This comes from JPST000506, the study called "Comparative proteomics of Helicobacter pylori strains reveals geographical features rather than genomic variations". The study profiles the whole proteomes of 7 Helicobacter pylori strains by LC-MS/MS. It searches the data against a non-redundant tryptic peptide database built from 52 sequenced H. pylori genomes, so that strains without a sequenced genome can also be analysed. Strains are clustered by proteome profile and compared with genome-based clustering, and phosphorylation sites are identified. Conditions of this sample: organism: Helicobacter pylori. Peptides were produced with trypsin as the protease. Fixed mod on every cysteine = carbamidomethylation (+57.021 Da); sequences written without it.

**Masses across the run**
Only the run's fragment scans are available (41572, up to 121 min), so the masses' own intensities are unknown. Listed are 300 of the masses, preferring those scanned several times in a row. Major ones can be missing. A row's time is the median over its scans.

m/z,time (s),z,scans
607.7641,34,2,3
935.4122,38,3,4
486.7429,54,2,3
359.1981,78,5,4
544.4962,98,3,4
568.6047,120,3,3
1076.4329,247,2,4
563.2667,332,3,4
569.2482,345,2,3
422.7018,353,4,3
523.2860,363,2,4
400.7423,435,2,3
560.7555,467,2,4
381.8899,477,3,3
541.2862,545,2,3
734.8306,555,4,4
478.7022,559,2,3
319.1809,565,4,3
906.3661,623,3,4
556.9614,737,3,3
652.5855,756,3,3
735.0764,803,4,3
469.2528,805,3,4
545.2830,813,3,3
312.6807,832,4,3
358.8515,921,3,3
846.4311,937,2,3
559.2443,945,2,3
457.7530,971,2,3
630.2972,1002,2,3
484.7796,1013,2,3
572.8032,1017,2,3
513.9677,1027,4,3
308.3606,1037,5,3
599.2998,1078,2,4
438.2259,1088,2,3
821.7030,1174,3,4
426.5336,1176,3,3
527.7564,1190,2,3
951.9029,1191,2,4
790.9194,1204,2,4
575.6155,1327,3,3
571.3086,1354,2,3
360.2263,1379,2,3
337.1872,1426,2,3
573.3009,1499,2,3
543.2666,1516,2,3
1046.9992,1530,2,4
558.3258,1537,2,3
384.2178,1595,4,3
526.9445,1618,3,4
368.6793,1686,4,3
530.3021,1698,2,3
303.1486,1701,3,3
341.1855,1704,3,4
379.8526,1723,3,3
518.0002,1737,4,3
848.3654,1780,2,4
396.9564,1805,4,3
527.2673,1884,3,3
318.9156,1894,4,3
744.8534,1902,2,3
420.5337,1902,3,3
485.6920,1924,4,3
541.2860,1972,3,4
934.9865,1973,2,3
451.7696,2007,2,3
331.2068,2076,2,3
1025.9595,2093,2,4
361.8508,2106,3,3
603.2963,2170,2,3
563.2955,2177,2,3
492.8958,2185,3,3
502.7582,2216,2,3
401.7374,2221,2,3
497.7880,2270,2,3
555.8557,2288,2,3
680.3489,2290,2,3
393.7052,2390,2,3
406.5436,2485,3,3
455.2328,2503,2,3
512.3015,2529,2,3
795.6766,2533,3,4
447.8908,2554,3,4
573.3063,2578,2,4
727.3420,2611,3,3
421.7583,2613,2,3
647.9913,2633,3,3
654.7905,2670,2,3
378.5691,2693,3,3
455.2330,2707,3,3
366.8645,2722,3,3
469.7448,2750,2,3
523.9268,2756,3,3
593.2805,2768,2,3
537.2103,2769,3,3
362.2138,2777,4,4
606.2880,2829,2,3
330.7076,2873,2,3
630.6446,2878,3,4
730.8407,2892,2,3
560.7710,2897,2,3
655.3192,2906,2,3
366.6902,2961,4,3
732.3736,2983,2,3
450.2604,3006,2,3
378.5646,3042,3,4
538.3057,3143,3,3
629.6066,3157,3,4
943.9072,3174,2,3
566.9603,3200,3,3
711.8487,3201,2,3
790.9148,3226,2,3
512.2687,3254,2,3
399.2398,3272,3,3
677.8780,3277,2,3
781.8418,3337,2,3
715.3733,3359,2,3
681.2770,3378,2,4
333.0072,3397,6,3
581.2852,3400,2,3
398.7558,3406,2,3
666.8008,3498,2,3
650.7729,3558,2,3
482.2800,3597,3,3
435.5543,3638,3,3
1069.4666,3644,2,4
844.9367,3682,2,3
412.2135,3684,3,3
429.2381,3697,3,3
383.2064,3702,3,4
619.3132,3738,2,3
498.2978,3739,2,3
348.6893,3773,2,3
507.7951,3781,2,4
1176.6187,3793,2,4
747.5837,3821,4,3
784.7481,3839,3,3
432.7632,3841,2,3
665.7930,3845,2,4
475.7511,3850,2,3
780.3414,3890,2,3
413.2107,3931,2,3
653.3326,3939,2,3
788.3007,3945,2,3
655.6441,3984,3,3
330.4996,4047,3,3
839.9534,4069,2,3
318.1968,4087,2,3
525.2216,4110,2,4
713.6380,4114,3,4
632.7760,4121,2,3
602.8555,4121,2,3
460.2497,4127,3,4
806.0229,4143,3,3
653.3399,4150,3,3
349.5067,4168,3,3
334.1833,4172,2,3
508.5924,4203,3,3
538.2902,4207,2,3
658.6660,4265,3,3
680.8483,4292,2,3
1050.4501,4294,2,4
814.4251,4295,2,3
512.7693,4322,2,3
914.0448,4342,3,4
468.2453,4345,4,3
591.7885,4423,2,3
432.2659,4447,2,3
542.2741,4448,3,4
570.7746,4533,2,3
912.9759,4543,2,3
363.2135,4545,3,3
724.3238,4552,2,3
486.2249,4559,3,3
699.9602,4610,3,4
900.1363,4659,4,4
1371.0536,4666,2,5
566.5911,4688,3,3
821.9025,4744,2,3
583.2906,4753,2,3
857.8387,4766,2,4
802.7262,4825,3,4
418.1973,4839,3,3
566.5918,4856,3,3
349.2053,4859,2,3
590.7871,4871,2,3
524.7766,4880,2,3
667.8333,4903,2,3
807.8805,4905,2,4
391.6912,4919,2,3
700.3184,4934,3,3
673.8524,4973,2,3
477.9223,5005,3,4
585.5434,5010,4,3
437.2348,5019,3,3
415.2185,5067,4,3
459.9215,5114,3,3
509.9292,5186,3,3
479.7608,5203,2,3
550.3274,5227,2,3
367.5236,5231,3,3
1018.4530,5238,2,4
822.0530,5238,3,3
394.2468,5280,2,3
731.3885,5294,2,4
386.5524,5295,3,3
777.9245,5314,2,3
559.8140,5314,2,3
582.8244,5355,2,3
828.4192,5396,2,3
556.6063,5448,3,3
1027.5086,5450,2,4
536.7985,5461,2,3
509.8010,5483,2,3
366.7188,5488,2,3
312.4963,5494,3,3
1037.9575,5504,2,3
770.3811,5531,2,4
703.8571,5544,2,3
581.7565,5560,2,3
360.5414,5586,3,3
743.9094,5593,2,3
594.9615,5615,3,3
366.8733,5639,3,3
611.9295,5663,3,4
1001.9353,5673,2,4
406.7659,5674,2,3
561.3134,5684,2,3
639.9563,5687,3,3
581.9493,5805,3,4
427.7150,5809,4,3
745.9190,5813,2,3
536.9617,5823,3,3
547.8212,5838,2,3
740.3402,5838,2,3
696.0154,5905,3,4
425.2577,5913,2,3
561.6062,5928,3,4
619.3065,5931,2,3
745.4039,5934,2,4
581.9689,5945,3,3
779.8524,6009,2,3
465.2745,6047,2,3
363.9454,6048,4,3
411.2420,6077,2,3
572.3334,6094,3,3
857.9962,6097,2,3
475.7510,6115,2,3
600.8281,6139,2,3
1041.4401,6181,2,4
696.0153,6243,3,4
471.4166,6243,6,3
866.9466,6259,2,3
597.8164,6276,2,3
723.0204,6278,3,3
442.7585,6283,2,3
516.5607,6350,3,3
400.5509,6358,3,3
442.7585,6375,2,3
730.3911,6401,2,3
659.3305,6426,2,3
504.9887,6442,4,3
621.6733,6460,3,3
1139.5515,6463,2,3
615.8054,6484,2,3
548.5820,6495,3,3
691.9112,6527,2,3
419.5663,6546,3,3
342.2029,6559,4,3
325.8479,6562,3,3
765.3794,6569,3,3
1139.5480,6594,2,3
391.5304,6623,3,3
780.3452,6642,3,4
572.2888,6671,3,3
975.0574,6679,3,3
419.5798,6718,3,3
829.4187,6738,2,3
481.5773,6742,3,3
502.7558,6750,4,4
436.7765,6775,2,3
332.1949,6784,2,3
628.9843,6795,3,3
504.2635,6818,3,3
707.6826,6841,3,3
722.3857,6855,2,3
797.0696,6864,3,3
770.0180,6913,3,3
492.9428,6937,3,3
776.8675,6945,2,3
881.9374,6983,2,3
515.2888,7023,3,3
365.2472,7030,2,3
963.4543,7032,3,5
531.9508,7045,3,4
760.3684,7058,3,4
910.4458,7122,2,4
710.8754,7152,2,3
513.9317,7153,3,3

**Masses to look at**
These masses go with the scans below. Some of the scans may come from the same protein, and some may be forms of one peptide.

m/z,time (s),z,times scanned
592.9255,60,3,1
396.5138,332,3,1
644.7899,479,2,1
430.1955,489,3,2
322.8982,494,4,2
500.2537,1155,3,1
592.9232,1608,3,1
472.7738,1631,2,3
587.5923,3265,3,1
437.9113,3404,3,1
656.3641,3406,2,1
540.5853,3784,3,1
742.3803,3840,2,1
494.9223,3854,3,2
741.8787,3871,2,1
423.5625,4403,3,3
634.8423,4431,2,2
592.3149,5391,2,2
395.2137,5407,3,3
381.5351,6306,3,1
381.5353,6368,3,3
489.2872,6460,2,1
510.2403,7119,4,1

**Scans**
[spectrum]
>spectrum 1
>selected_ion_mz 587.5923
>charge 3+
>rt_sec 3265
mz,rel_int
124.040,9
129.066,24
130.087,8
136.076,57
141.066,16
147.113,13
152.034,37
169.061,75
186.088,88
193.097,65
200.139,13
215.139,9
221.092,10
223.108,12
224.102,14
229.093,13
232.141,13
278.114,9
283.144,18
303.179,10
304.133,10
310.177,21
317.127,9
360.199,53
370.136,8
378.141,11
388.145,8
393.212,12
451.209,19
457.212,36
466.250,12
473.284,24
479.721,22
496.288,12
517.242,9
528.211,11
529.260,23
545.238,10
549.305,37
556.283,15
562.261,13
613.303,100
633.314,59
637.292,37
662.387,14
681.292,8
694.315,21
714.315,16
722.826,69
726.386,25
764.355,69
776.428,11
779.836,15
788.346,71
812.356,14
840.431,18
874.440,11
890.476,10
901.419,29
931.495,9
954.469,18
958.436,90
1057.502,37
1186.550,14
Shortlist: {"GQMGNSEVGHMCIGAGR": "near certain"}
Protein: 2,3-bisphosphoglycerate-independent phosphoglycerate mutase (gpmI, Q9ZKM7)
Matched peaks: int(GA) at 129.07; b2-NH3+ at 169.06; b2+ at 186.09; y2+ at 232.14; y3+ at 303.18; b3+ at 317.13; y4+ at 360.20; int(GNSE) at 388.15; y8++ at 451.21; y5+ at 473.28; y9++ at 479.72; y10++ at 529.26; y6+ at 633.31; y12++ at 637.29; y13++ at 694.32; y14-NH3++ at 714.32; y14++ at 722.83; y7+ at 764.36; y15-NH3++ at 779.84; y15++ at 788.35; y8+ at 901.42; y9+ at 958.44; y10+ at 1057.50; y11+ at 1186.55
Probable second peptide in the scan: GYNNLGVM(ox)YK [z=2] - y1+ at 147.11; b2+ at 221.09; y2+ at 310.18; y3+ at 457.21; y4+ at 556.28; b5+ at 562.26; y5+ at 613.30; y6+ at 726.39; y7+ at 840.43; y8+ at 954.47

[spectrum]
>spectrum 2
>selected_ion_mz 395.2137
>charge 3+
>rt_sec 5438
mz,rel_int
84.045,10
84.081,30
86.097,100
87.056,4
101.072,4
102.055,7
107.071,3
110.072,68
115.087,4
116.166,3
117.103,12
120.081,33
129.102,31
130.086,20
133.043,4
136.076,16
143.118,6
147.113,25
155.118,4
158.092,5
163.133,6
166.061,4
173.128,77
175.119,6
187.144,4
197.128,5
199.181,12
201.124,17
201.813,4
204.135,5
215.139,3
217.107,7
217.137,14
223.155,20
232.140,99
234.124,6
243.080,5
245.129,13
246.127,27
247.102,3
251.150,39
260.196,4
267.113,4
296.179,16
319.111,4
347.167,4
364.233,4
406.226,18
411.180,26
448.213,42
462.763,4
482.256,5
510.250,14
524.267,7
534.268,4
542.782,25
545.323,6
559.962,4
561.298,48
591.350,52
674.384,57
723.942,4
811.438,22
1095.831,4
Shortlist: {"VCLHLITDGR": "near certain"}
Protein: 2,3-bisphosphoglycerate-independent phosphoglycerate mutase (gpmI, Q9ZKM7)
Matched peaks: immonium L/I at 86.10; immonium H at 110.07; immonium C(cam) at 133.04; y1-NH3+ at 158.09; y1+ at 175.12; int(IT-CO) at 187.14; int(IT-H2O) at 197.13; int(IT) at 215.14; int(LH-CO) at 223.16; y2+ at 232.14; int(LH) at 251.15; y3+ at 347.17; int(LHL) at 364.23; y7++ at 406.23; int(CLH) at 411.18; y4+ at 448.21; y8++ at 462.76; a4+ at 482.26; b4+ at 510.25; int(CLHL) at 524.27; y9-NH3++ at 534.27; y9++ at 542.78; y5+ at 561.30; y6+ at 674.38; y7+ at 811.44

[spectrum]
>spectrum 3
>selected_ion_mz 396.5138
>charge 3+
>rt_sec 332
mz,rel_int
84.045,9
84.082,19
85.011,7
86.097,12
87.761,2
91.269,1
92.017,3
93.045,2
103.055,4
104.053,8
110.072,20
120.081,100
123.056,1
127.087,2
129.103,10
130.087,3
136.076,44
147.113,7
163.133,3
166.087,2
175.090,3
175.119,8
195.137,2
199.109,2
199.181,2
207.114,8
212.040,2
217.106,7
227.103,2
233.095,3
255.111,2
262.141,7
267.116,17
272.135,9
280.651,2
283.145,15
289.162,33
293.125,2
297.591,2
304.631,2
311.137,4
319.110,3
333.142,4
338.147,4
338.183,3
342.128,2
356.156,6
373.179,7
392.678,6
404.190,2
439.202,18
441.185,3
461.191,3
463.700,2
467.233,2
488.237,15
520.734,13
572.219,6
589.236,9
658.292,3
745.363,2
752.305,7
Shortlist: {"FYAMDRDNR": "near certain"}
Protein: 2,3-bisphosphoglycerate-independent phosphoglycerate mutase (gpmI, Q9ZKM7)
Matched peaks: immonium M at 104.05; immonium F at 120.08; immonium Y at 136.08; y1+ at 175.12; y2-NH3+ at 272.14; y4++ at 280.65; a2+ at 283.15; y2+ at 289.16; b2+ at 311.14; b6++ at 392.68; y3+ at 404.19; y7++ at 439.20; b7-H2O++ at 441.19; y8++ at 520.73; y5-NH3+ at 658.29

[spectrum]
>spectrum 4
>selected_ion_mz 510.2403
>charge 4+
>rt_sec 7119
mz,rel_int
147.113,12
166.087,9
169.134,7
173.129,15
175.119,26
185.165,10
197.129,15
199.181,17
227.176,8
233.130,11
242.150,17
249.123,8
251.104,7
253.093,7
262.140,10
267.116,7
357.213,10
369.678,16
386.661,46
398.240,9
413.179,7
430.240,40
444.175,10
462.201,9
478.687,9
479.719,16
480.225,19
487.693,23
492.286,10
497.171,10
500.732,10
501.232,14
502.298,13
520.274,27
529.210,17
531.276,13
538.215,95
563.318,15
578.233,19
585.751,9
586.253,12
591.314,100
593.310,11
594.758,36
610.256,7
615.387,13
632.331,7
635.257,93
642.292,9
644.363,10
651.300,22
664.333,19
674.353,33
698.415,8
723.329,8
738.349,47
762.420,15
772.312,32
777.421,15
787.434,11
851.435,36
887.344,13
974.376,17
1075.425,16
Shortlist: {"KLNYAM(ox)LLTSDHGNCER": "near certain"}
Protein: a variant or close relative of 2,3-bisphosphoglycerate-independent phosphoglycerate mutase (gpmI, Q9ZKM7)
Matched peaks: y1+ at 175.12; int(LL-CO) at 199.18; int(LL) at 227.18; int(DH) at 253.09; y6++ at 386.66; y7++ at 444.18; y8-H2O++ at 478.69; y8++ at 487.69; y9-H2O++ at 529.21; y9++ at 538.22; y4+ at 578.23; y10-H2O++ at 585.75; y10-H2O++ 13C at 586.25; y10++ at 594.76; y5+ at 635.26; y11-H2O++ at 642.29; y11++ at 651.30; y6+ at 772.31; y7+ at 887.34; y8+ at 974.38; y9+ at 1075.43

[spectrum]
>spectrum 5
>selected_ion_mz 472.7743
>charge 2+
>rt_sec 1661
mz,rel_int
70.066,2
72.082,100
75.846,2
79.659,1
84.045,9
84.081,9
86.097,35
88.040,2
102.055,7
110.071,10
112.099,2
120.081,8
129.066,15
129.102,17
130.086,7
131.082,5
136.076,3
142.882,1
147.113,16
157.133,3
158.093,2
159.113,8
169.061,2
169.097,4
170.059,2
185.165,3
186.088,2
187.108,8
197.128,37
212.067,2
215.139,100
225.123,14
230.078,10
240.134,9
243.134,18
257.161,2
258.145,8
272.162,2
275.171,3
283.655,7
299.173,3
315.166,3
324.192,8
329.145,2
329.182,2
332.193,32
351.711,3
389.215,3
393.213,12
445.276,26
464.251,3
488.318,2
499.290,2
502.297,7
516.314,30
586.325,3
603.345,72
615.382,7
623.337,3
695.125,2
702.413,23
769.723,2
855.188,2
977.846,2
Shortlist: {"EIVSALGQK": "near certain"}
Protein: 2,3-bisphosphoglycerate-independent phosphoglycerate mutase (gpmI, Q9ZKM7)
Matched peaks: immonium V at 72.08; immonium E-H2O at 84.05; immonium K-NH3 at 84.08; immonium L/I at 86.10; a1+ at 102.06; y1-H2O+ at 129.10; y1-NH3+ at 130.09; y1+ at 147.11; int(GQ-CO) at 158.09; int(VS-CO) at 159.11; int(VS-H2O) at 169.10; int(GQ) at 186.09; int(VS) at 187.11; a2+ at 215.14; b2-H2O+ at 225.12; b2+ at 243.13; y2-H2O+ at 257.16; y2-NH3+ at 258.15; int(SAL) at 272.16; y2+ at 275.17; int(LGQ) at 299.17; y3-NH3+ at 315.17; b3-H2O+ at 324.19; int(SALG) at 329.18; y3+ at 332.19; y7++ at 351.71; y4+ at 445.28; y5-NH3+ at 499.29; y5+ at 516.31; y6-NH3+ at 586.33; y6+ at 603.35; y7+ at 702.41

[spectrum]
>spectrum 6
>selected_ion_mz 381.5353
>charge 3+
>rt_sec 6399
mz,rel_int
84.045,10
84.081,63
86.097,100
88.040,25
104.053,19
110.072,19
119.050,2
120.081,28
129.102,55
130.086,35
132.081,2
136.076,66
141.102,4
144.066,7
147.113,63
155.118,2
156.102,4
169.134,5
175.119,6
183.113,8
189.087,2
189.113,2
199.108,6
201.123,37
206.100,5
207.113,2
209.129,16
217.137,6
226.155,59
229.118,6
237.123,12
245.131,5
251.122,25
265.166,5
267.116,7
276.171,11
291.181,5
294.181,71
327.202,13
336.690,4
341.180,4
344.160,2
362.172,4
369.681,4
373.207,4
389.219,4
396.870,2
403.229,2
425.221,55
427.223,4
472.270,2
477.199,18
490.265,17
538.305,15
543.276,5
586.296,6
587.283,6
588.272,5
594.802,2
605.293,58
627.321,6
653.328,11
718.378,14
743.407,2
Shortlist: {"KPTYDLMFK": "near certain"}
Protein: 2,3-bisphosphoglycerate-independent phosphoglycerate mutase (gpmI, Q9ZKM7)
Matched peaks: immonium K-NH3 at 84.08; immonium L/I at 86.10; immonium D at 88.04; immonium M at 104.05; immonium F at 120.08; y1-H2O+ at 129.10; y1-NH3+ at 130.09; immonium Y at 136.08; y1+ at 147.11; int(PT) at 199.11; int(DL-CO) at 201.12; b2-NH3+ at 209.13; int(LM-CO) at 217.14; b2+ at 226.16; int(DL) at 229.12; b4-NH3++ at 237.12; int(LM) at 245.13; y2-H2O+ at 276.17; y2+ at 294.18; b3+ at 327.20; int(PTY-H2O) at 344.16; int(PTY) at 362.17; y3+ at 425.22; int(PTYD) at 477.20; b4+ at 490.27; y4+ at 538.31; b5-H2O+ at 587.28; b5-NH3+ at 588.27; b5+ at 605.29; y5+ at 653.33; b6+ at 718.38

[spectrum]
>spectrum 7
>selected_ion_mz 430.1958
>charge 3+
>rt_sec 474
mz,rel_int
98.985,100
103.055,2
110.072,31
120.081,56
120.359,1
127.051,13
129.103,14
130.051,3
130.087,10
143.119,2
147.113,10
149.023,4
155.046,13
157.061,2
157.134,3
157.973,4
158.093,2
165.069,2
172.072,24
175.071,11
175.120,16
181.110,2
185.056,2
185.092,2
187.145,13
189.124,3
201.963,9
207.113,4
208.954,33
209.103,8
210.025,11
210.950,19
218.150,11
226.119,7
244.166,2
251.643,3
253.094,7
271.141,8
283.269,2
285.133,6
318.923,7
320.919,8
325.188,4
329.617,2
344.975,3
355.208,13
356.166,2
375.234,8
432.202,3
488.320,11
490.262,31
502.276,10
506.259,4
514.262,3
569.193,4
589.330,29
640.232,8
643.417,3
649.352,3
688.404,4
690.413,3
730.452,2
Shortlist: {"DSDHNAFFHAK": "near certain"}
Protein: 2,3-bisphosphoglycerate-independent phosphoglycerate mutase (gpmI, Q9ZKM7)
Matched peaks: immonium H at 110.07; immonium F at 120.08; y1-H2O+ at 129.10; y1-NH3+ at 130.09; y1+ at 147.11; a2+ at 175.07; b2-H2O+ at 185.06; y2+ at 218.15; y4++ at 251.64; y3+ at 355.21; int(FFH) at 432.20; y4+ at 502.28; b5+ at 569.19; b6+ at 640.23

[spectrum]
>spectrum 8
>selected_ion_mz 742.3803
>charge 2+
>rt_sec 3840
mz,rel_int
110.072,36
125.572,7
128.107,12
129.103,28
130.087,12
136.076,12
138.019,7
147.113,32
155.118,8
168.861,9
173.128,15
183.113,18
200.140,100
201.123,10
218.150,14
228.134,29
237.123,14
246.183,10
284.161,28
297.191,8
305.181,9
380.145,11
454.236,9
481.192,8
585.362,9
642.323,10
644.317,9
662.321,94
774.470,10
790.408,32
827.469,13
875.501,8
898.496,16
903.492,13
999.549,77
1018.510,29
Shortlist: {"VTTYDLKPEMSAK at M+1": "near certain"}
Protein: 2,3-bisphosphoglycerate-independent phosphoglycerate mutase (gpmI, Q9ZKM7)
Matched peaks: y1-H2O+ at 129.10; y1-NH3+ at 130.09; immonium Y at 136.08; y1+ at 147.11; a2+ at 173.13; b2-H2O+ at 183.11; y2-H2O+ at 200.14; b2+ at 201.12; y2+ at 218.15; b3-H2O+ at 284.16; y3+ at 305.18; int(TYD) at 380.15; int(TTYD) at 481.19; y6-H2O+ at 644.32; y6+ at 662.32; y7+ at 790.41; y8+ at 903.49; y9+ at 1018.51

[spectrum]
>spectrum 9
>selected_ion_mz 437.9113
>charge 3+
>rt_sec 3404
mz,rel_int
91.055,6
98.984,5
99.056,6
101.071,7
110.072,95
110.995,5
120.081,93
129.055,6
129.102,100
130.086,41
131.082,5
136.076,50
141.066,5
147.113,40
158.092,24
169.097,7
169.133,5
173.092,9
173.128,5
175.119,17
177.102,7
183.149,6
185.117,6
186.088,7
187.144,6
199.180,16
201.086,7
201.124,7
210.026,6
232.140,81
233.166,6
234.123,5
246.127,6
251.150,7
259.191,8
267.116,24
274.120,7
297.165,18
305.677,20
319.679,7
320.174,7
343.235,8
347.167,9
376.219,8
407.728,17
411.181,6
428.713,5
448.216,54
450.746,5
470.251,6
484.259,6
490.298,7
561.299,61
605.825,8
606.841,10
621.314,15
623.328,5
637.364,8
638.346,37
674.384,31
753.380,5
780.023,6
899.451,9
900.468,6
Relative to scan 2, the neutral mass is about 128.09 Da heavier. Shared peaks include that scan's y1+, y2+, y3+, y4+, y5+ and y6+. Shifted by that mass: scan 2's b4+ to 638.35 (b5+ here).
Shortlist: {"KVCLHLITDGR": "near certain"}
Protein: 2,3-bisphosphoglycerate-independent phosphoglycerate mutase (gpmI, Q9ZKM7)
Matched peaks: immonium H at 110.07; y1-NH3+ at 158.09; y1+ at 175.12; y2+ at 232.14; b4++ at 251.15; b5++ at 319.68; y3+ at 347.17; b6++ at 376.22; int(CLH) at 411.18; y4+ at 448.22; b4-NH3+ at 484.26; y5+ at 561.30; b5-NH3+ at 621.31; b5+ at 638.35; y6+ at 674.38

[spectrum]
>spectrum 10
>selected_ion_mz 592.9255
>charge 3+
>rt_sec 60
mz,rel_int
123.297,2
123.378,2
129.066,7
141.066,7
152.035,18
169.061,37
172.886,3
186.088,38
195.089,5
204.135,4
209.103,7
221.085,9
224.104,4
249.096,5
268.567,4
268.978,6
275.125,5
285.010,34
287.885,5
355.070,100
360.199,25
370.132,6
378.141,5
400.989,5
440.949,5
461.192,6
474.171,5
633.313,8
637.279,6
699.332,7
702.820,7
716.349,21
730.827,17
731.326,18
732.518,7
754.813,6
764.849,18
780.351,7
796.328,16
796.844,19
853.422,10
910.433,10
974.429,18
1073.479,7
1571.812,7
Against scan 1, the neutral mass is about 16.00 Da heavier. Shared peaks include scan 1's b2+, y4+ and y6+. Moved by the same mass, divided by the ion's charge: scan 1's y7+ to 780.35, y9+ to 974.43, y10+ to 1073.48, y14++ to 730.83, y15++ to 796.33.
Shortlist: {"GQMGNSEVGHM(ox)CIGAGR": "very likely"}
Protein: 2,3-bisphosphoglycerate-independent phosphoglycerate mutase (gpmI, Q9ZKM7)
Matched peaks: b2-NH3+ at 169.06; b2+ at 186.09; y4+ at 360.20; y6+ at 633.31; y7-CH4SO+ at 716.35; y14++ at 730.83; y14++ 13C at 731.33; y7+ at 780.35; y15++ at 796.33; y9-CH4SO+ at 910.43; y9+ at 974.43; y10+ at 1073.48

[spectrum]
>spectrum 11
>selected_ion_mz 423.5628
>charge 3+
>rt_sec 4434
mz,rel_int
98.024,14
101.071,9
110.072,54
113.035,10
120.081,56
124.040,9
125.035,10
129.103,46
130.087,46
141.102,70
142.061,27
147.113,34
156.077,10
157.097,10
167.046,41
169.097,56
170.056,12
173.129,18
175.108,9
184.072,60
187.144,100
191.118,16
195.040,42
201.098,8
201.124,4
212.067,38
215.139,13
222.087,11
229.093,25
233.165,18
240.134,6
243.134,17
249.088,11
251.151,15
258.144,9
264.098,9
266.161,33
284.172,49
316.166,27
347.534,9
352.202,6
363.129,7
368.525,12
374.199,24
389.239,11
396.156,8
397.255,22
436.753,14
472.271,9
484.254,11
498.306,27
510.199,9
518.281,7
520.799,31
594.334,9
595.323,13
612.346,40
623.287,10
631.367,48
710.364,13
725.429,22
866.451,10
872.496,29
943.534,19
Shortlist: {"NNPAFLNTIHK": "near certain"}
Protein: a variant or close relative of 2,3-bisphosphoglycerate-independent phosphoglycerate mutase (gpmI, Q9ZKM7)
Matched peaks: immonium H at 110.07; immonium F at 120.08; y1-H2O+ at 129.10; y1-NH3+ at 130.09; y1+ at 147.11; a2+ at 201.10; b2-NH3+ at 212.07; b2+ at 229.09; y2-H2O+ at 266.16; y2+ at 284.17; int(PAF) at 316.17; y9+++ at 347.53; y3+ at 397.26; y7++ at 436.75; y8++ at 472.27; y4+ at 498.31; y9++ at 520.80; y5-H2O+ at 594.33; y5-NH3+ at 595.32; y5+ at 612.35; y6+ at 725.43; y7+ at 872.50; y8+ at 943.53

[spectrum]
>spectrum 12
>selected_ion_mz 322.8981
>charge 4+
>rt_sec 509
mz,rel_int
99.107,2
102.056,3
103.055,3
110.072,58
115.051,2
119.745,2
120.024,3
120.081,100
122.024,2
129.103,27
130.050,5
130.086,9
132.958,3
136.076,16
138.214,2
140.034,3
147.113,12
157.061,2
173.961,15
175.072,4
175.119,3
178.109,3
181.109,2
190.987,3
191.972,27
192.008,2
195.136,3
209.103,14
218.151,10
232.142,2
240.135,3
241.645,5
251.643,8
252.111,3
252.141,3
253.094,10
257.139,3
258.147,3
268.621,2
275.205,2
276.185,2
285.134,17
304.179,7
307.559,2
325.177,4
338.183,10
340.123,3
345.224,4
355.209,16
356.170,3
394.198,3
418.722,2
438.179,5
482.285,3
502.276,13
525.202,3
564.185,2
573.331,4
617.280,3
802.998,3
The same neutral mass as scan 7, in a different charge state. The peaks in common include that scan's y1+, y2+, y3+, y4+ and y4++.
Shortlist: {"DSDHNAFFHAK": "near certain"}
Protein: 2,3-bisphosphoglycerate-independent phosphoglycerate mutase (gpmI, Q9ZKM7)
Matched peaks: immonium H at 110.07; immonium F at 120.08; y1-H2O+ at 129.10; y1-NH3+ at 130.09; y1+ at 147.11; a2+ at 175.07; y3++ at 178.11; int(HA-CO) at 181.11; int(HA) at 209.10; y2+ at 218.15; y4++ at 251.64; int(HN) at 252.11; int(DH) at 253.09; int(FH-CO) at 257.14; int(FH) at 285.13; y5++ at 325.18; y3-NH3+ at 338.18; y3+ at 355.21; int(FHA) at 356.17; y4+ at 502.28

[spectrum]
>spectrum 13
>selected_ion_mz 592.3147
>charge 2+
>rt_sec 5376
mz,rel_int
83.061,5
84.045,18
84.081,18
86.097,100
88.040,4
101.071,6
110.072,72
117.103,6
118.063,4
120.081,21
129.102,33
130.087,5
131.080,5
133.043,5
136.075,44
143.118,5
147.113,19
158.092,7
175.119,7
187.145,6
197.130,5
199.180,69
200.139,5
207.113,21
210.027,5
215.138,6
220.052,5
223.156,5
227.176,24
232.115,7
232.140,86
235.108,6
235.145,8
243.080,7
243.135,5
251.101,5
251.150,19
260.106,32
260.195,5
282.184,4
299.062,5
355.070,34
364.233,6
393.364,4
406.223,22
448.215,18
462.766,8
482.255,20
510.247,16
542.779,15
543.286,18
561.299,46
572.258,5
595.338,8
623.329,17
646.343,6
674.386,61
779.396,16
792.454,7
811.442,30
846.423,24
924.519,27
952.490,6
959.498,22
The same neutral mass as scan 2, at another charge. Shared peaks include that scan's y2+, y4+, y5+, y6+, y7+, y7++, y8++ and y9++.
Shortlist: {"VCLHLITDGR": "near certain"}
Protein: 2,3-bisphosphoglycerate-independent phosphoglycerate mutase (gpmI, Q9ZKM7)
Matched peaks: immonium L/I at 86.10; immonium D at 88.04; immonium H at 110.07; immonium C(cam) at 133.04; y1-NH3+ at 158.09; y1+ at 175.12; int(IT-CO) at 187.15; int(IT-H2O) at 197.13; int(LI-CO) at 199.18; int(IT) at 215.14; int(LH-CO) at 223.16; int(LI) at 227.18; a2+ at 232.12; y2+ at 232.14; int(LH) at 251.15; b2+ at 260.11; int(LHL) at 364.23; y7++ at 406.22; y4+ at 448.22; y8++ at 462.77; a4+ at 482.26; b4+ at 510.25; y9++ at 542.78; y5-H2O+ at 543.29; y5+ at 561.30; a5+ at 595.34; b5+ at 623.33; y6+ at 674.39; y7+ at 811.44; y8+ at 924.52; b8+ at 952.49

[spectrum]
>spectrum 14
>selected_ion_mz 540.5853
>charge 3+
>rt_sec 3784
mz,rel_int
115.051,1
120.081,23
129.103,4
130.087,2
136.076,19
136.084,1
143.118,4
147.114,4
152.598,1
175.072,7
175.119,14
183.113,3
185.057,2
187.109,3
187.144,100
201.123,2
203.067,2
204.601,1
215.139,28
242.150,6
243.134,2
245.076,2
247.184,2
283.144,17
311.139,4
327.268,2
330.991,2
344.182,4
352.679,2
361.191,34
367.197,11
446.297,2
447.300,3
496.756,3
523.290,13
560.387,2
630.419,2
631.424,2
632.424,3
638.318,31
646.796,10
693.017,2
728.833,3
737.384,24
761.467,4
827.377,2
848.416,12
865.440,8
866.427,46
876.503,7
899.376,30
Shortlist: {"FYAMDRDNRFER": "long shot"}
Protein: 2,3-bisphosphoglycerate-independent phosphoglycerate mutase (gpmI, Q9ZKM7), if the peptide is right
Matched peaks: immonium F at 120.08; immonium Y at 136.08; y1+ at 175.12; a2+ at 283.14; b2+ at 311.14; y5-NH3++ at 352.68; y5++ at 361.19; y7++ at 496.76; y10-NH3++ at 646.80; b7+ at 899.38

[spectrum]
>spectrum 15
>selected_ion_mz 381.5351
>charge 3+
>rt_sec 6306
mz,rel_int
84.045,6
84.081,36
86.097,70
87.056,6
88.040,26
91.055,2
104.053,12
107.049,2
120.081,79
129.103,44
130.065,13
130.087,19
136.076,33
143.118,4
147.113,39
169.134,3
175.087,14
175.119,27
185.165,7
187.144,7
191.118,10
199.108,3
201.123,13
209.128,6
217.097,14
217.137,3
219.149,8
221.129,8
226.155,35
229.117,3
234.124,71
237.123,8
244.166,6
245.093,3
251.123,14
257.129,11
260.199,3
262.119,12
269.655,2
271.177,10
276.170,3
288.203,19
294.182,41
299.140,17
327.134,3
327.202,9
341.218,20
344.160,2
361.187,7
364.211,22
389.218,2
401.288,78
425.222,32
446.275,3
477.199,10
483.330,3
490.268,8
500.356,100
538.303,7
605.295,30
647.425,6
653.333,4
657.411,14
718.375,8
The same precursor as scan 6, but 2 min earlier. Recurring here: that scan's b4+, b5+, b6+, y1+, y2+, y3+, y4+ and y5+.
Shortlist: {"KPTYDLMFK": "near certain"}
Protein: 2,3-bisphosphoglycerate-independent phosphoglycerate mutase (gpmI, Q9ZKM7)
Matched peaks: immonium K-NH3 at 84.08; immonium L/I at 86.10; immonium D at 88.04; immonium M at 104.05; immonium F at 120.08; y1-H2O+ at 129.10; y1-NH3+ at 130.09; immonium Y at 136.08; y1+ at 147.11; b2-NH3+ at 209.13; b2+ at 226.16; b4-NH3++ at 237.12; y4++ at 269.66; y2-H2O+ at 276.17; y2+ at 294.18; b3+ at 327.20; y3+ at 425.22; int(PTYD) at 477.20; b4+ at 490.27; y4+ at 538.30; b5+ at 605.30; y5+ at 653.33; b6+ at 718.38

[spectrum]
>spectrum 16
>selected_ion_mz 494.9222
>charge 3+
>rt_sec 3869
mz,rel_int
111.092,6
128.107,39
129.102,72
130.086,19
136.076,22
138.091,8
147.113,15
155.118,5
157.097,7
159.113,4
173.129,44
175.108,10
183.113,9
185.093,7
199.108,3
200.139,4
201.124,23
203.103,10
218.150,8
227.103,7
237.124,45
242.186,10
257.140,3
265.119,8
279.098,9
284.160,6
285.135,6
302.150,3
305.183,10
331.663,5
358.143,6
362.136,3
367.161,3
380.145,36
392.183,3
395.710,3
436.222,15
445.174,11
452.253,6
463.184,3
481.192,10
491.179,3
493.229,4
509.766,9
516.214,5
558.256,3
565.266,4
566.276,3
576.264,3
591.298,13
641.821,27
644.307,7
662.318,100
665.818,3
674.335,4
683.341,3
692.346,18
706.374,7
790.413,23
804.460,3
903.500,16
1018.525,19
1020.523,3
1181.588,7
Shortlist: {"VTTYDLKPEMSAK": "near certain"}
Protein: 2,3-bisphosphoglycerate-independent phosphoglycerate mutase (gpmI, Q9ZKM7)
Matched peaks: y1-H2O+ at 129.10; y1-NH3+ at 130.09; immonium Y at 136.08; y1+ at 147.11; a2+ at 173.13; int(TT-CO) at 175.11; b2-H2O+ at 183.11; int(TT-H2O) at 185.09; int(PE-CO) at 199.11; y2-H2O+ at 200.14; b2+ at 201.12; int(TT) at 203.10; y2+ at 218.15; int(PE) at 227.10; int(TY-CO) at 237.12; int(LK) at 242.19; int(TY) at 265.12; int(YD) at 279.10; b3-H2O+ at 284.16; y3+ at 305.18; y6++ at 331.66; int(PEM) at 358.14; int(TYD-H2O) at 362.14; int(TYD) at 380.15; int(YDL) at 392.18; y7++ at 395.71; y4+ at 436.22; int(PEMS) at 445.17; y8++ at 452.25; int(TTYD) at 481.19; int(TYDL) at 493.23; y9++ at 509.77; int(PEMSA) at 516.21; y5+ at 565.27; y10++ at 591.30; y11++ at 641.82; y6-H2O+ at 644.31; y6+ at 662.32; y12-H2O++ at 683.34; y12++ at 692.35; y7+ at 790.41; y8+ at 903.50; y9+ at 1018.53; y10+ at 1181.59

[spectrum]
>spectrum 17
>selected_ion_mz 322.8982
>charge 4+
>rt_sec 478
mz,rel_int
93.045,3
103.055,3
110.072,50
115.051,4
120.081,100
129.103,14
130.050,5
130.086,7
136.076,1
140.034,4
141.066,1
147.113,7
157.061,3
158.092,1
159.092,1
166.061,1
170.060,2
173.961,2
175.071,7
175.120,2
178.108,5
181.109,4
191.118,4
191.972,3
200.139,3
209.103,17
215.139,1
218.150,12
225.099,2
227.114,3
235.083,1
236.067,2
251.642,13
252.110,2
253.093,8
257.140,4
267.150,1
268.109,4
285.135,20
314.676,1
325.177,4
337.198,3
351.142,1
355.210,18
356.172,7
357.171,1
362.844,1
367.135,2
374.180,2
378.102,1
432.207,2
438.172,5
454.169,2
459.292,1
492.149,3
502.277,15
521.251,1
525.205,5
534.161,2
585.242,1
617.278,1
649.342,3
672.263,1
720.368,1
The same precursor as scan 12. The peaks in common include scan 12's y1+, y2+, y3+, y3++, y4+, y4++ and y5++.
Shortlist: {"DSDHNAFFHAK": "near certain"}
Protein: 2,3-bisphosphoglycerate-independent phosphoglycerate mutase (gpmI, Q9ZKM7)
Matched peaks: immonium H at 110.07; immonium F at 120.08; y1-H2O+ at 129.10; y1-NH3+ at 130.09; y1+ at 147.11; a2+ at 175.07; y3++ at 178.11; int(HA-CO) at 181.11; y2-H2O+ at 200.14; int(HA) at 209.10; y2+ at 218.15; int(DH-CO) at 225.10; y4++ at 251.64; int(HN) at 252.11; int(DH) at 253.09; int(FH-CO) at 257.14; int(FH) at 285.14; y5++ at 325.18; y3-H2O+ at 337.20; y3+ at 355.21; int(FHA) at 356.17; y9+++ at 362.84; int(DHN) at 367.14; int(DHNA) at 438.17; int(SDHN) at 454.17; y4+ at 502.28; y5+ at 649.34

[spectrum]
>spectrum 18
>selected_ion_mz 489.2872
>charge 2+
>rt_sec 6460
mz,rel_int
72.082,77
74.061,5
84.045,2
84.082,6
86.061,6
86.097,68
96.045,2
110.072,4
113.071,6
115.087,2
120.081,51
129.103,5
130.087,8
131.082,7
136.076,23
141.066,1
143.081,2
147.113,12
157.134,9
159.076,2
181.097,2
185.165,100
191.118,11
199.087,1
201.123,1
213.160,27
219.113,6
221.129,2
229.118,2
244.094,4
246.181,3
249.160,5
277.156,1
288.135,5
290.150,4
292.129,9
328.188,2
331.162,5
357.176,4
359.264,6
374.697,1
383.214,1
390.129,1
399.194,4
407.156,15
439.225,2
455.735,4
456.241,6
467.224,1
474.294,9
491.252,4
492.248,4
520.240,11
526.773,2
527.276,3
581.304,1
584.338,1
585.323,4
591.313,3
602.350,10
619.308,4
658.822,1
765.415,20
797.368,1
Shortlist: {"VLYQDLVK": "near certain"}
Protein: a variant or close relative of 2,3-bisphosphoglycerate-independent phosphoglycerate mutase (gpmI, Q9ZKM7)
Matched peaks: immonium V at 72.08; immonium Q-NH3 at 84.05; immonium K-NH3 at 84.08; immonium L/I at 86.10; y1-H2O+ at 129.10; y1-NH3+ at 130.09; immonium Y at 136.08; y1+ at 147.11; a2+ at 185.17; int(DL-CO) at 201.12; b2+ at 213.16; int(DL) at 229.12; int(QD) at 244.09; y2+ at 246.18; int(LY-CO) at 249.16; int(LY) at 277.16; int(YQ) at 292.13; int(DLV) at 328.19; int(QDL) at 357.18; y3+ at 359.26; y6-NH3++ at 374.70; y6++ at 383.21; int(YQD) at 407.16; y4+ at 474.29; int(LYQD) at 520.24; y5-H2O+ at 584.34; y5-NH3+ at 585.32; a5+ at 591.31; y5+ at 602.35; b5+ at 619.31; y6+ at 765.42

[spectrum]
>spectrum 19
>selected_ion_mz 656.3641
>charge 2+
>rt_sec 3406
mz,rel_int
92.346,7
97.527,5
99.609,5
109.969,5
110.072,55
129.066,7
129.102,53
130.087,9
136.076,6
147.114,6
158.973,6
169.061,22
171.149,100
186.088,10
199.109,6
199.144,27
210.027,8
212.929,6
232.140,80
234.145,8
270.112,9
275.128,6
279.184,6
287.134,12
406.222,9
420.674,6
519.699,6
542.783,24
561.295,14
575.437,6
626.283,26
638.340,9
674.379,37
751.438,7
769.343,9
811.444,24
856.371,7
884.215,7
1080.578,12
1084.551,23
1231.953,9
The same neutral mass as scan 9, at another charge and at about the same time. The peaks in common include that scan's b5+, y2+, y5+ and y6+.
Shortlist: {"KVCLHLITDGR": "near certain"}
Protein: 2,3-bisphosphoglycerate-independent phosphoglycerate mutase (gpmI, Q9ZKM7)
Matched peaks: immonium H at 110.07; y2+ at 232.14; y7++ at 406.22; y9++ at 542.78; y5+ at 561.30; b5+ at 638.34; y6+ at 674.38; y7+ at 811.44; b9+ at 1080.58; y9+ at 1084.55

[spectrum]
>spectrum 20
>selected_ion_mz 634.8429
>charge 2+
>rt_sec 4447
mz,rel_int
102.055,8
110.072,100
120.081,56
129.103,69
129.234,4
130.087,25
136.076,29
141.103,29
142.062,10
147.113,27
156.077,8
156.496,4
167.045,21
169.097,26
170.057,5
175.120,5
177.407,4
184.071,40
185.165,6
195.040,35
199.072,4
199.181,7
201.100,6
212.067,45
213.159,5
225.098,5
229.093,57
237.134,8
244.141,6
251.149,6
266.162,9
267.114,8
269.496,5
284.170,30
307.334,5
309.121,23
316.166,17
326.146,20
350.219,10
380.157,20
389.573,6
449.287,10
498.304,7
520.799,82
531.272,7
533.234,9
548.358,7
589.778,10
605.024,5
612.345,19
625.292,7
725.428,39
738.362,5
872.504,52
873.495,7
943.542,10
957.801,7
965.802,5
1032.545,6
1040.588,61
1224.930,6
The same neutral mass as scan 11, at another charge and at about the same time. Shared peaks include that scan's y1+, y2+, y4+, y5+, y6+, y7+, y8+ and y9++.
Shortlist: {"NNPAFLNTIHK": "near certain"}
Protein: a variant or close relative of 2,3-bisphosphoglycerate-independent phosphoglycerate mutase (gpmI, Q9ZKM7)
Matched peaks: immonium H at 110.07; immonium F at 120.08; y1-H2O+ at 129.10; y1-NH3+ at 130.09; int(PA-CO) at 141.10; y1+ at 147.11; int(PA) at 169.10; a2+ at 201.10; b2-NH3+ at 212.07; b2+ at 229.09; int(IH) at 251.15; y2-H2O+ at 266.16; y2+ at 284.17; b3-NH3+ at 309.12; int(PAF) at 316.17; b3+ at 326.15; b4-NH3+ at 380.16; y4+ at 498.30; y9++ at 520.80; y5+ at 612.35; y6+ at 725.43; y7+ at 872.50; y8+ at 943.54; y9+ at 1040.59

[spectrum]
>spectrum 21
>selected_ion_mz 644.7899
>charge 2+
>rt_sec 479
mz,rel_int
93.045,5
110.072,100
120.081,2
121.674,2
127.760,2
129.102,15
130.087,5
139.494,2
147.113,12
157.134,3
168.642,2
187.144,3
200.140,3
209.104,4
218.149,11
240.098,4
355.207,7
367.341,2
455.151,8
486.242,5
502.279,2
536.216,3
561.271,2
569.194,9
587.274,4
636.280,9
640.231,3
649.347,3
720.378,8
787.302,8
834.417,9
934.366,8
Same neutral mass as scan 7, at another charge and at about the same time. The peaks in common include scan 7's b5+, b6+, y1+, y2+, y3+ and y4+.
Shortlist: {"DSDHNAFFHAK": "near certain"}
Protein: 2,3-bisphosphoglycerate-independent phosphoglycerate mutase (gpmI, Q9ZKM7)
Matched peaks: immonium H at 110.07; immonium F at 120.08; y1-H2O+ at 129.10; y1-NH3+ at 130.09; y1+ at 147.11; y2-H2O+ at 200.14; int(HA) at 209.10; y2+ at 218.15; y3+ at 355.21; b4+ at 455.15; y8++ at 486.24; y4+ at 502.28; b9++ at 536.22; b5+ at 569.19; y10++ at 587.27; precursor-NH3++ at 636.28; b6+ at 640.23; y5+ at 649.35; y6+ at 720.38; b7+ at 787.30; y7+ at 834.42; b8+ at 934.37

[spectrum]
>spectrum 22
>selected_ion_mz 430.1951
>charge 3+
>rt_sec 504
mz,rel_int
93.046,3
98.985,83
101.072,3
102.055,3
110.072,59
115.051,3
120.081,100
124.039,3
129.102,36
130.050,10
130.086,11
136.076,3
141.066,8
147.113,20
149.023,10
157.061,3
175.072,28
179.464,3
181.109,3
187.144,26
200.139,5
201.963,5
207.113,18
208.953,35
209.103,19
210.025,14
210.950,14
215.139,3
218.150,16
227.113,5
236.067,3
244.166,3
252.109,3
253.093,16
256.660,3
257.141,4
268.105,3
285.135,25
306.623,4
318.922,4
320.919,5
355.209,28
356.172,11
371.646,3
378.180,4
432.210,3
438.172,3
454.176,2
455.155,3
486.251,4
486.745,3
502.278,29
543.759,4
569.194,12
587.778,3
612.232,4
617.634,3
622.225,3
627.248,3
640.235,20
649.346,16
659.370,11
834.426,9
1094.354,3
Same neutral mass as scan 12, at another charge and at about the same time. Shared peaks include scan 12's y1+, y2+, y3+ and y4+.
Shortlist: {"DSDHNAFFHAK": "near certain"}
Protein: 2,3-bisphosphoglycerate-independent phosphoglycerate mutase (gpmI, Q9ZKM7)
Matched peaks: immonium H at 110.07; immonium F at 120.08; y1-H2O+ at 129.10; y1-NH3+ at 130.09; y1+ at 147.11; a2+ at 175.07; int(HA-CO) at 181.11; y2-H2O+ at 200.14; int(HA) at 209.10; y2+ at 218.15; int(HN) at 252.11; int(DH) at 253.09; int(FH-CO) at 257.14; int(FH) at 285.14; y3+ at 355.21; int(FHA) at 356.17; int(DHNA) at 438.17; b4+ at 455.16; y8++ at 486.25; y4+ at 502.28; y9++ at 543.76; b5+ at 569.19; b6-H2O+ at 622.23; b6+ at 640.24; y5+ at 649.35; y7+ at 834.43

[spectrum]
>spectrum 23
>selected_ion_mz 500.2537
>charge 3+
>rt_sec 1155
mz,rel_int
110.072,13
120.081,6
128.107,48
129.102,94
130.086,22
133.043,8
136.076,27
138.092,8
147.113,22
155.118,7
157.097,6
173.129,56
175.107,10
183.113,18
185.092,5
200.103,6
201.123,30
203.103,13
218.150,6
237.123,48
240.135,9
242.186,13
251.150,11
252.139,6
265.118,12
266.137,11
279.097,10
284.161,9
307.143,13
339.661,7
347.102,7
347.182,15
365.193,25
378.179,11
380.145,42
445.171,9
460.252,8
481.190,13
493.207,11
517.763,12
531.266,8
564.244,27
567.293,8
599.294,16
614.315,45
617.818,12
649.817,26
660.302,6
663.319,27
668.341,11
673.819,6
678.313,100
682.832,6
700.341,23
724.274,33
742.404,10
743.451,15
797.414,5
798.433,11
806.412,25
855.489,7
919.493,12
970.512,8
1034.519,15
Compared with scan 16, this peptide measures about 15.99 Da heavier. Recurring here: scan 16's b2+, y1+ and y2+. Shifted by that mass, divided by the ion's charge: that scan's y6+ to 678.31, y6++ to 339.66, y7+ to 806.41, y8+ to 919.49, y8++ to 460.25.
Shortlist: {"VTTYDLKPEM(ox)SAK": "near certain"}
Protein: 2,3-bisphosphoglycerate-independent phosphoglycerate mutase (gpmI, Q9ZKM7)
Matched peaks: y1-H2O+ at 129.10; y1-NH3+ at 130.09; immonium Y at 136.08; y1+ at 147.11; a2+ at 173.13; int(TT-CO) at 175.11; b2-H2O+ at 183.11; int(TT-H2O) at 185.09; b2+ at 201.12; int(TT) at 203.10; y2+ at 218.15; int(TY-CO) at 237.12; int(LK) at 242.19; int(TY) at 265.12; int(YD) at 279.10; b3-H2O+ at 284.16; y6++ at 339.66; int(TYD) at 380.15; y8++ at 460.25; int(TTYD) at 481.19; y9++ at 517.76; y10-CH4SO++ at 567.29; y10++ at 599.29; y6-CH4SO+ at 614.32; y11-CH4SO++ at 617.82; y11++ at 649.82; y6-H2O+ at 660.30; y12-CH4SO++ at 668.34; y6+ at 678.31; y12++ at 700.34; y7-CH4SO+ at 742.40; y7+ at 806.41; y8-CH4SO+ at 855.49; y8+ at 919.49; y9+ at 1034.52

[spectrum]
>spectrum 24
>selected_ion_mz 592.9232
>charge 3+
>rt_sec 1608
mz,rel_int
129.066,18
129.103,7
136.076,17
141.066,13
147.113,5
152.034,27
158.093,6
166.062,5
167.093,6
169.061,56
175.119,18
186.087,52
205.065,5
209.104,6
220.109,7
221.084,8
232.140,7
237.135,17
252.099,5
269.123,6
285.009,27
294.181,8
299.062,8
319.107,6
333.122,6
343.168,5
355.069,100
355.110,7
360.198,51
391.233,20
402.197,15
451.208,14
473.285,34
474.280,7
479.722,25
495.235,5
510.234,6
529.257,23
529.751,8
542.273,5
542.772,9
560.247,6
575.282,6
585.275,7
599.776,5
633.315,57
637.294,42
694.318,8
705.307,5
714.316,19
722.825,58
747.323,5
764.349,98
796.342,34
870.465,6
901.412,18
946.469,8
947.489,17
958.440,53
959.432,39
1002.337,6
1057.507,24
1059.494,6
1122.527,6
The same precursor as scan 10, but 26 min later. A modification may sit on another residue here, which would move the fragments between the two sites. Recurring here: that scan's b2+, y4+, y6+ and y15++.
Shortlist: {"GQM(ox)GNSEVGHMCIGAGR": "near certain"}
Protein: 2,3-bisphosphoglycerate-independent phosphoglycerate mutase (gpmI, Q9ZKM7)
Matched peaks: int(GA) at 129.07; a2+ at 158.09; b2-NH3+ at 169.06; y1+ at 175.12; b2+ at 186.09; int(M(ox)G) at 205.07; y2+ at 232.14; b3-CH4SO+ at 269.12; int(M(ox)GN) at 319.11; b3+ at 333.12; y4-NH3+ at 343.17; y4+ at 360.20; y8++ at 451.21; y5+ at 473.29; y9++ at 479.72; y10++ at 529.26; y6+ at 633.32; y12++ at 637.29; y13++ at 694.32; y14-NH3++ at 714.32; y14++ at 722.83; y7-NH3+ at 747.32; y7+ at 764.35; y15++ at 796.34; y8+ at 901.41; y9+ at 958.44; y10+ at 1057.51

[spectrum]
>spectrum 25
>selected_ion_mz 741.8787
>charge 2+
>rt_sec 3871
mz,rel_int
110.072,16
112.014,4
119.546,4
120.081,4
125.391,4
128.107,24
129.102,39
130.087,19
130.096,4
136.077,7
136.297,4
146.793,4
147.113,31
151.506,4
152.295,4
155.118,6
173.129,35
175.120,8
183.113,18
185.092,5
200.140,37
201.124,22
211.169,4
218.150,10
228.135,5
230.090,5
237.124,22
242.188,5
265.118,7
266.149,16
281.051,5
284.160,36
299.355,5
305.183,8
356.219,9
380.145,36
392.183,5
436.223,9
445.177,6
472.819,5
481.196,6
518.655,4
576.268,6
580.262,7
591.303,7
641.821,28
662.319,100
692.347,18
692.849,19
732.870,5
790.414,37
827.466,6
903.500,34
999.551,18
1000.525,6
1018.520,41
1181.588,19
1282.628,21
Same neutral mass as scan 16, in a different charge state and at about the same time. Shared peaks include scan 16's y6+, y7+, y8+, y9+, y10+, y10++, y11++ and y12++.
Shortlist: {"VTTYDLKPEMSAK": "near certain"}
Protein: 2,3-bisphosphoglycerate-independent phosphoglycerate mutase (gpmI, Q9ZKM7)
Matched peaks: y1-H2O+ at 129.10; y1-NH3+ at 130.09; immonium Y at 136.08; y1+ at 147.11; a2+ at 173.13; b2-H2O+ at 183.11; y2-H2O+ at 200.14; b2+ at 201.12; y2+ at 218.15; int(TY-CO) at 237.12; int(LK) at 242.19; int(TY) at 265.12; b3-H2O+ at 284.16; y3+ at 305.18; int(TYD) at 380.15; int(YDL) at 392.18; y4+ at 436.22; int(PEMS) at 445.18; int(TTYD) at 481.20; b5+ at 580.26; y10++ at 591.30; y11++ at 641.82; y6+ at 662.32; y12++ at 692.35; y12++ 13C at 692.85; precursor-H2O++ at 732.87; y7+ at 790.41; y8+ at 903.50; y9+ at 1018.52; y10+ at 1181.59; y11+ at 1282.63

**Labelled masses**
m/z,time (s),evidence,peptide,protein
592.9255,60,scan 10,GQMGNSEVGHM(ox)CIGAGR,gpmI
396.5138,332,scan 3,FYAMDRDNR,gpmI
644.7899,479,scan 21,DSDHNAFFHAK,gpmI
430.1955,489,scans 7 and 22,DSDHNAFFHAK,gpmI
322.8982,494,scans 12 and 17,DSDHNAFFHAK,gpmI
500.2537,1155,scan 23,VTTYDLKPEM(ox)SAK,gpmI
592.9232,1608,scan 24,GQM(ox)GNSEVGHMCIGAGR,gpmI
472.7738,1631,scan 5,EIVSALGQK,gpmI
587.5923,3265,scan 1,GQMGNSEVGHMCIGAGR,gpmI
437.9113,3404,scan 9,KVCLHLITDGR,gpmI
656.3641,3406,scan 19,KVCLHLITDGR,gpmI
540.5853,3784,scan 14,FYAMDRDNRFER (only a guess),"gpmI, if the peptide is right"
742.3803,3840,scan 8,VTTYDLKPEMSAK at M+1,gpmI
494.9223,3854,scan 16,VTTYDLKPEMSAK,gpmI
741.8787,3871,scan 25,VTTYDLKPEMSAK,gpmI
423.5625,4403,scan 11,NNPAFLNTIHK,a variant or close relative of gpmI
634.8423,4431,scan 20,NNPAFLNTIHK,a variant or close relative of gpmI
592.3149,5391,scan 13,VCLHLITDGR,gpmI
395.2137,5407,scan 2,VCLHLITDGR,gpmI
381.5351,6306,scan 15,KPTYDLMFK,gpmI
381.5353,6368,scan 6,KPTYDLMFK,gpmI
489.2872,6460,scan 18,VLYQDLVK,a variant or close relative of gpmI
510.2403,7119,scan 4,KLNYAM(ox)LLTSDHGNCER,a variant or close relative of gpmI

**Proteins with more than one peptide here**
- Scans 1, 2, 3, 4, 5, 6, 7, 8, 9, 10, 11, 12, 13, 15, 16, 17, 18, 19, 20, 21, 22, 23, 24 and 25: 11 peptides of 2,3-bisphosphoglycerate-independent phosphoglycerate mutase (gpmI, Q9ZKM7) or of its close relatives. Scan 14 may belong here too.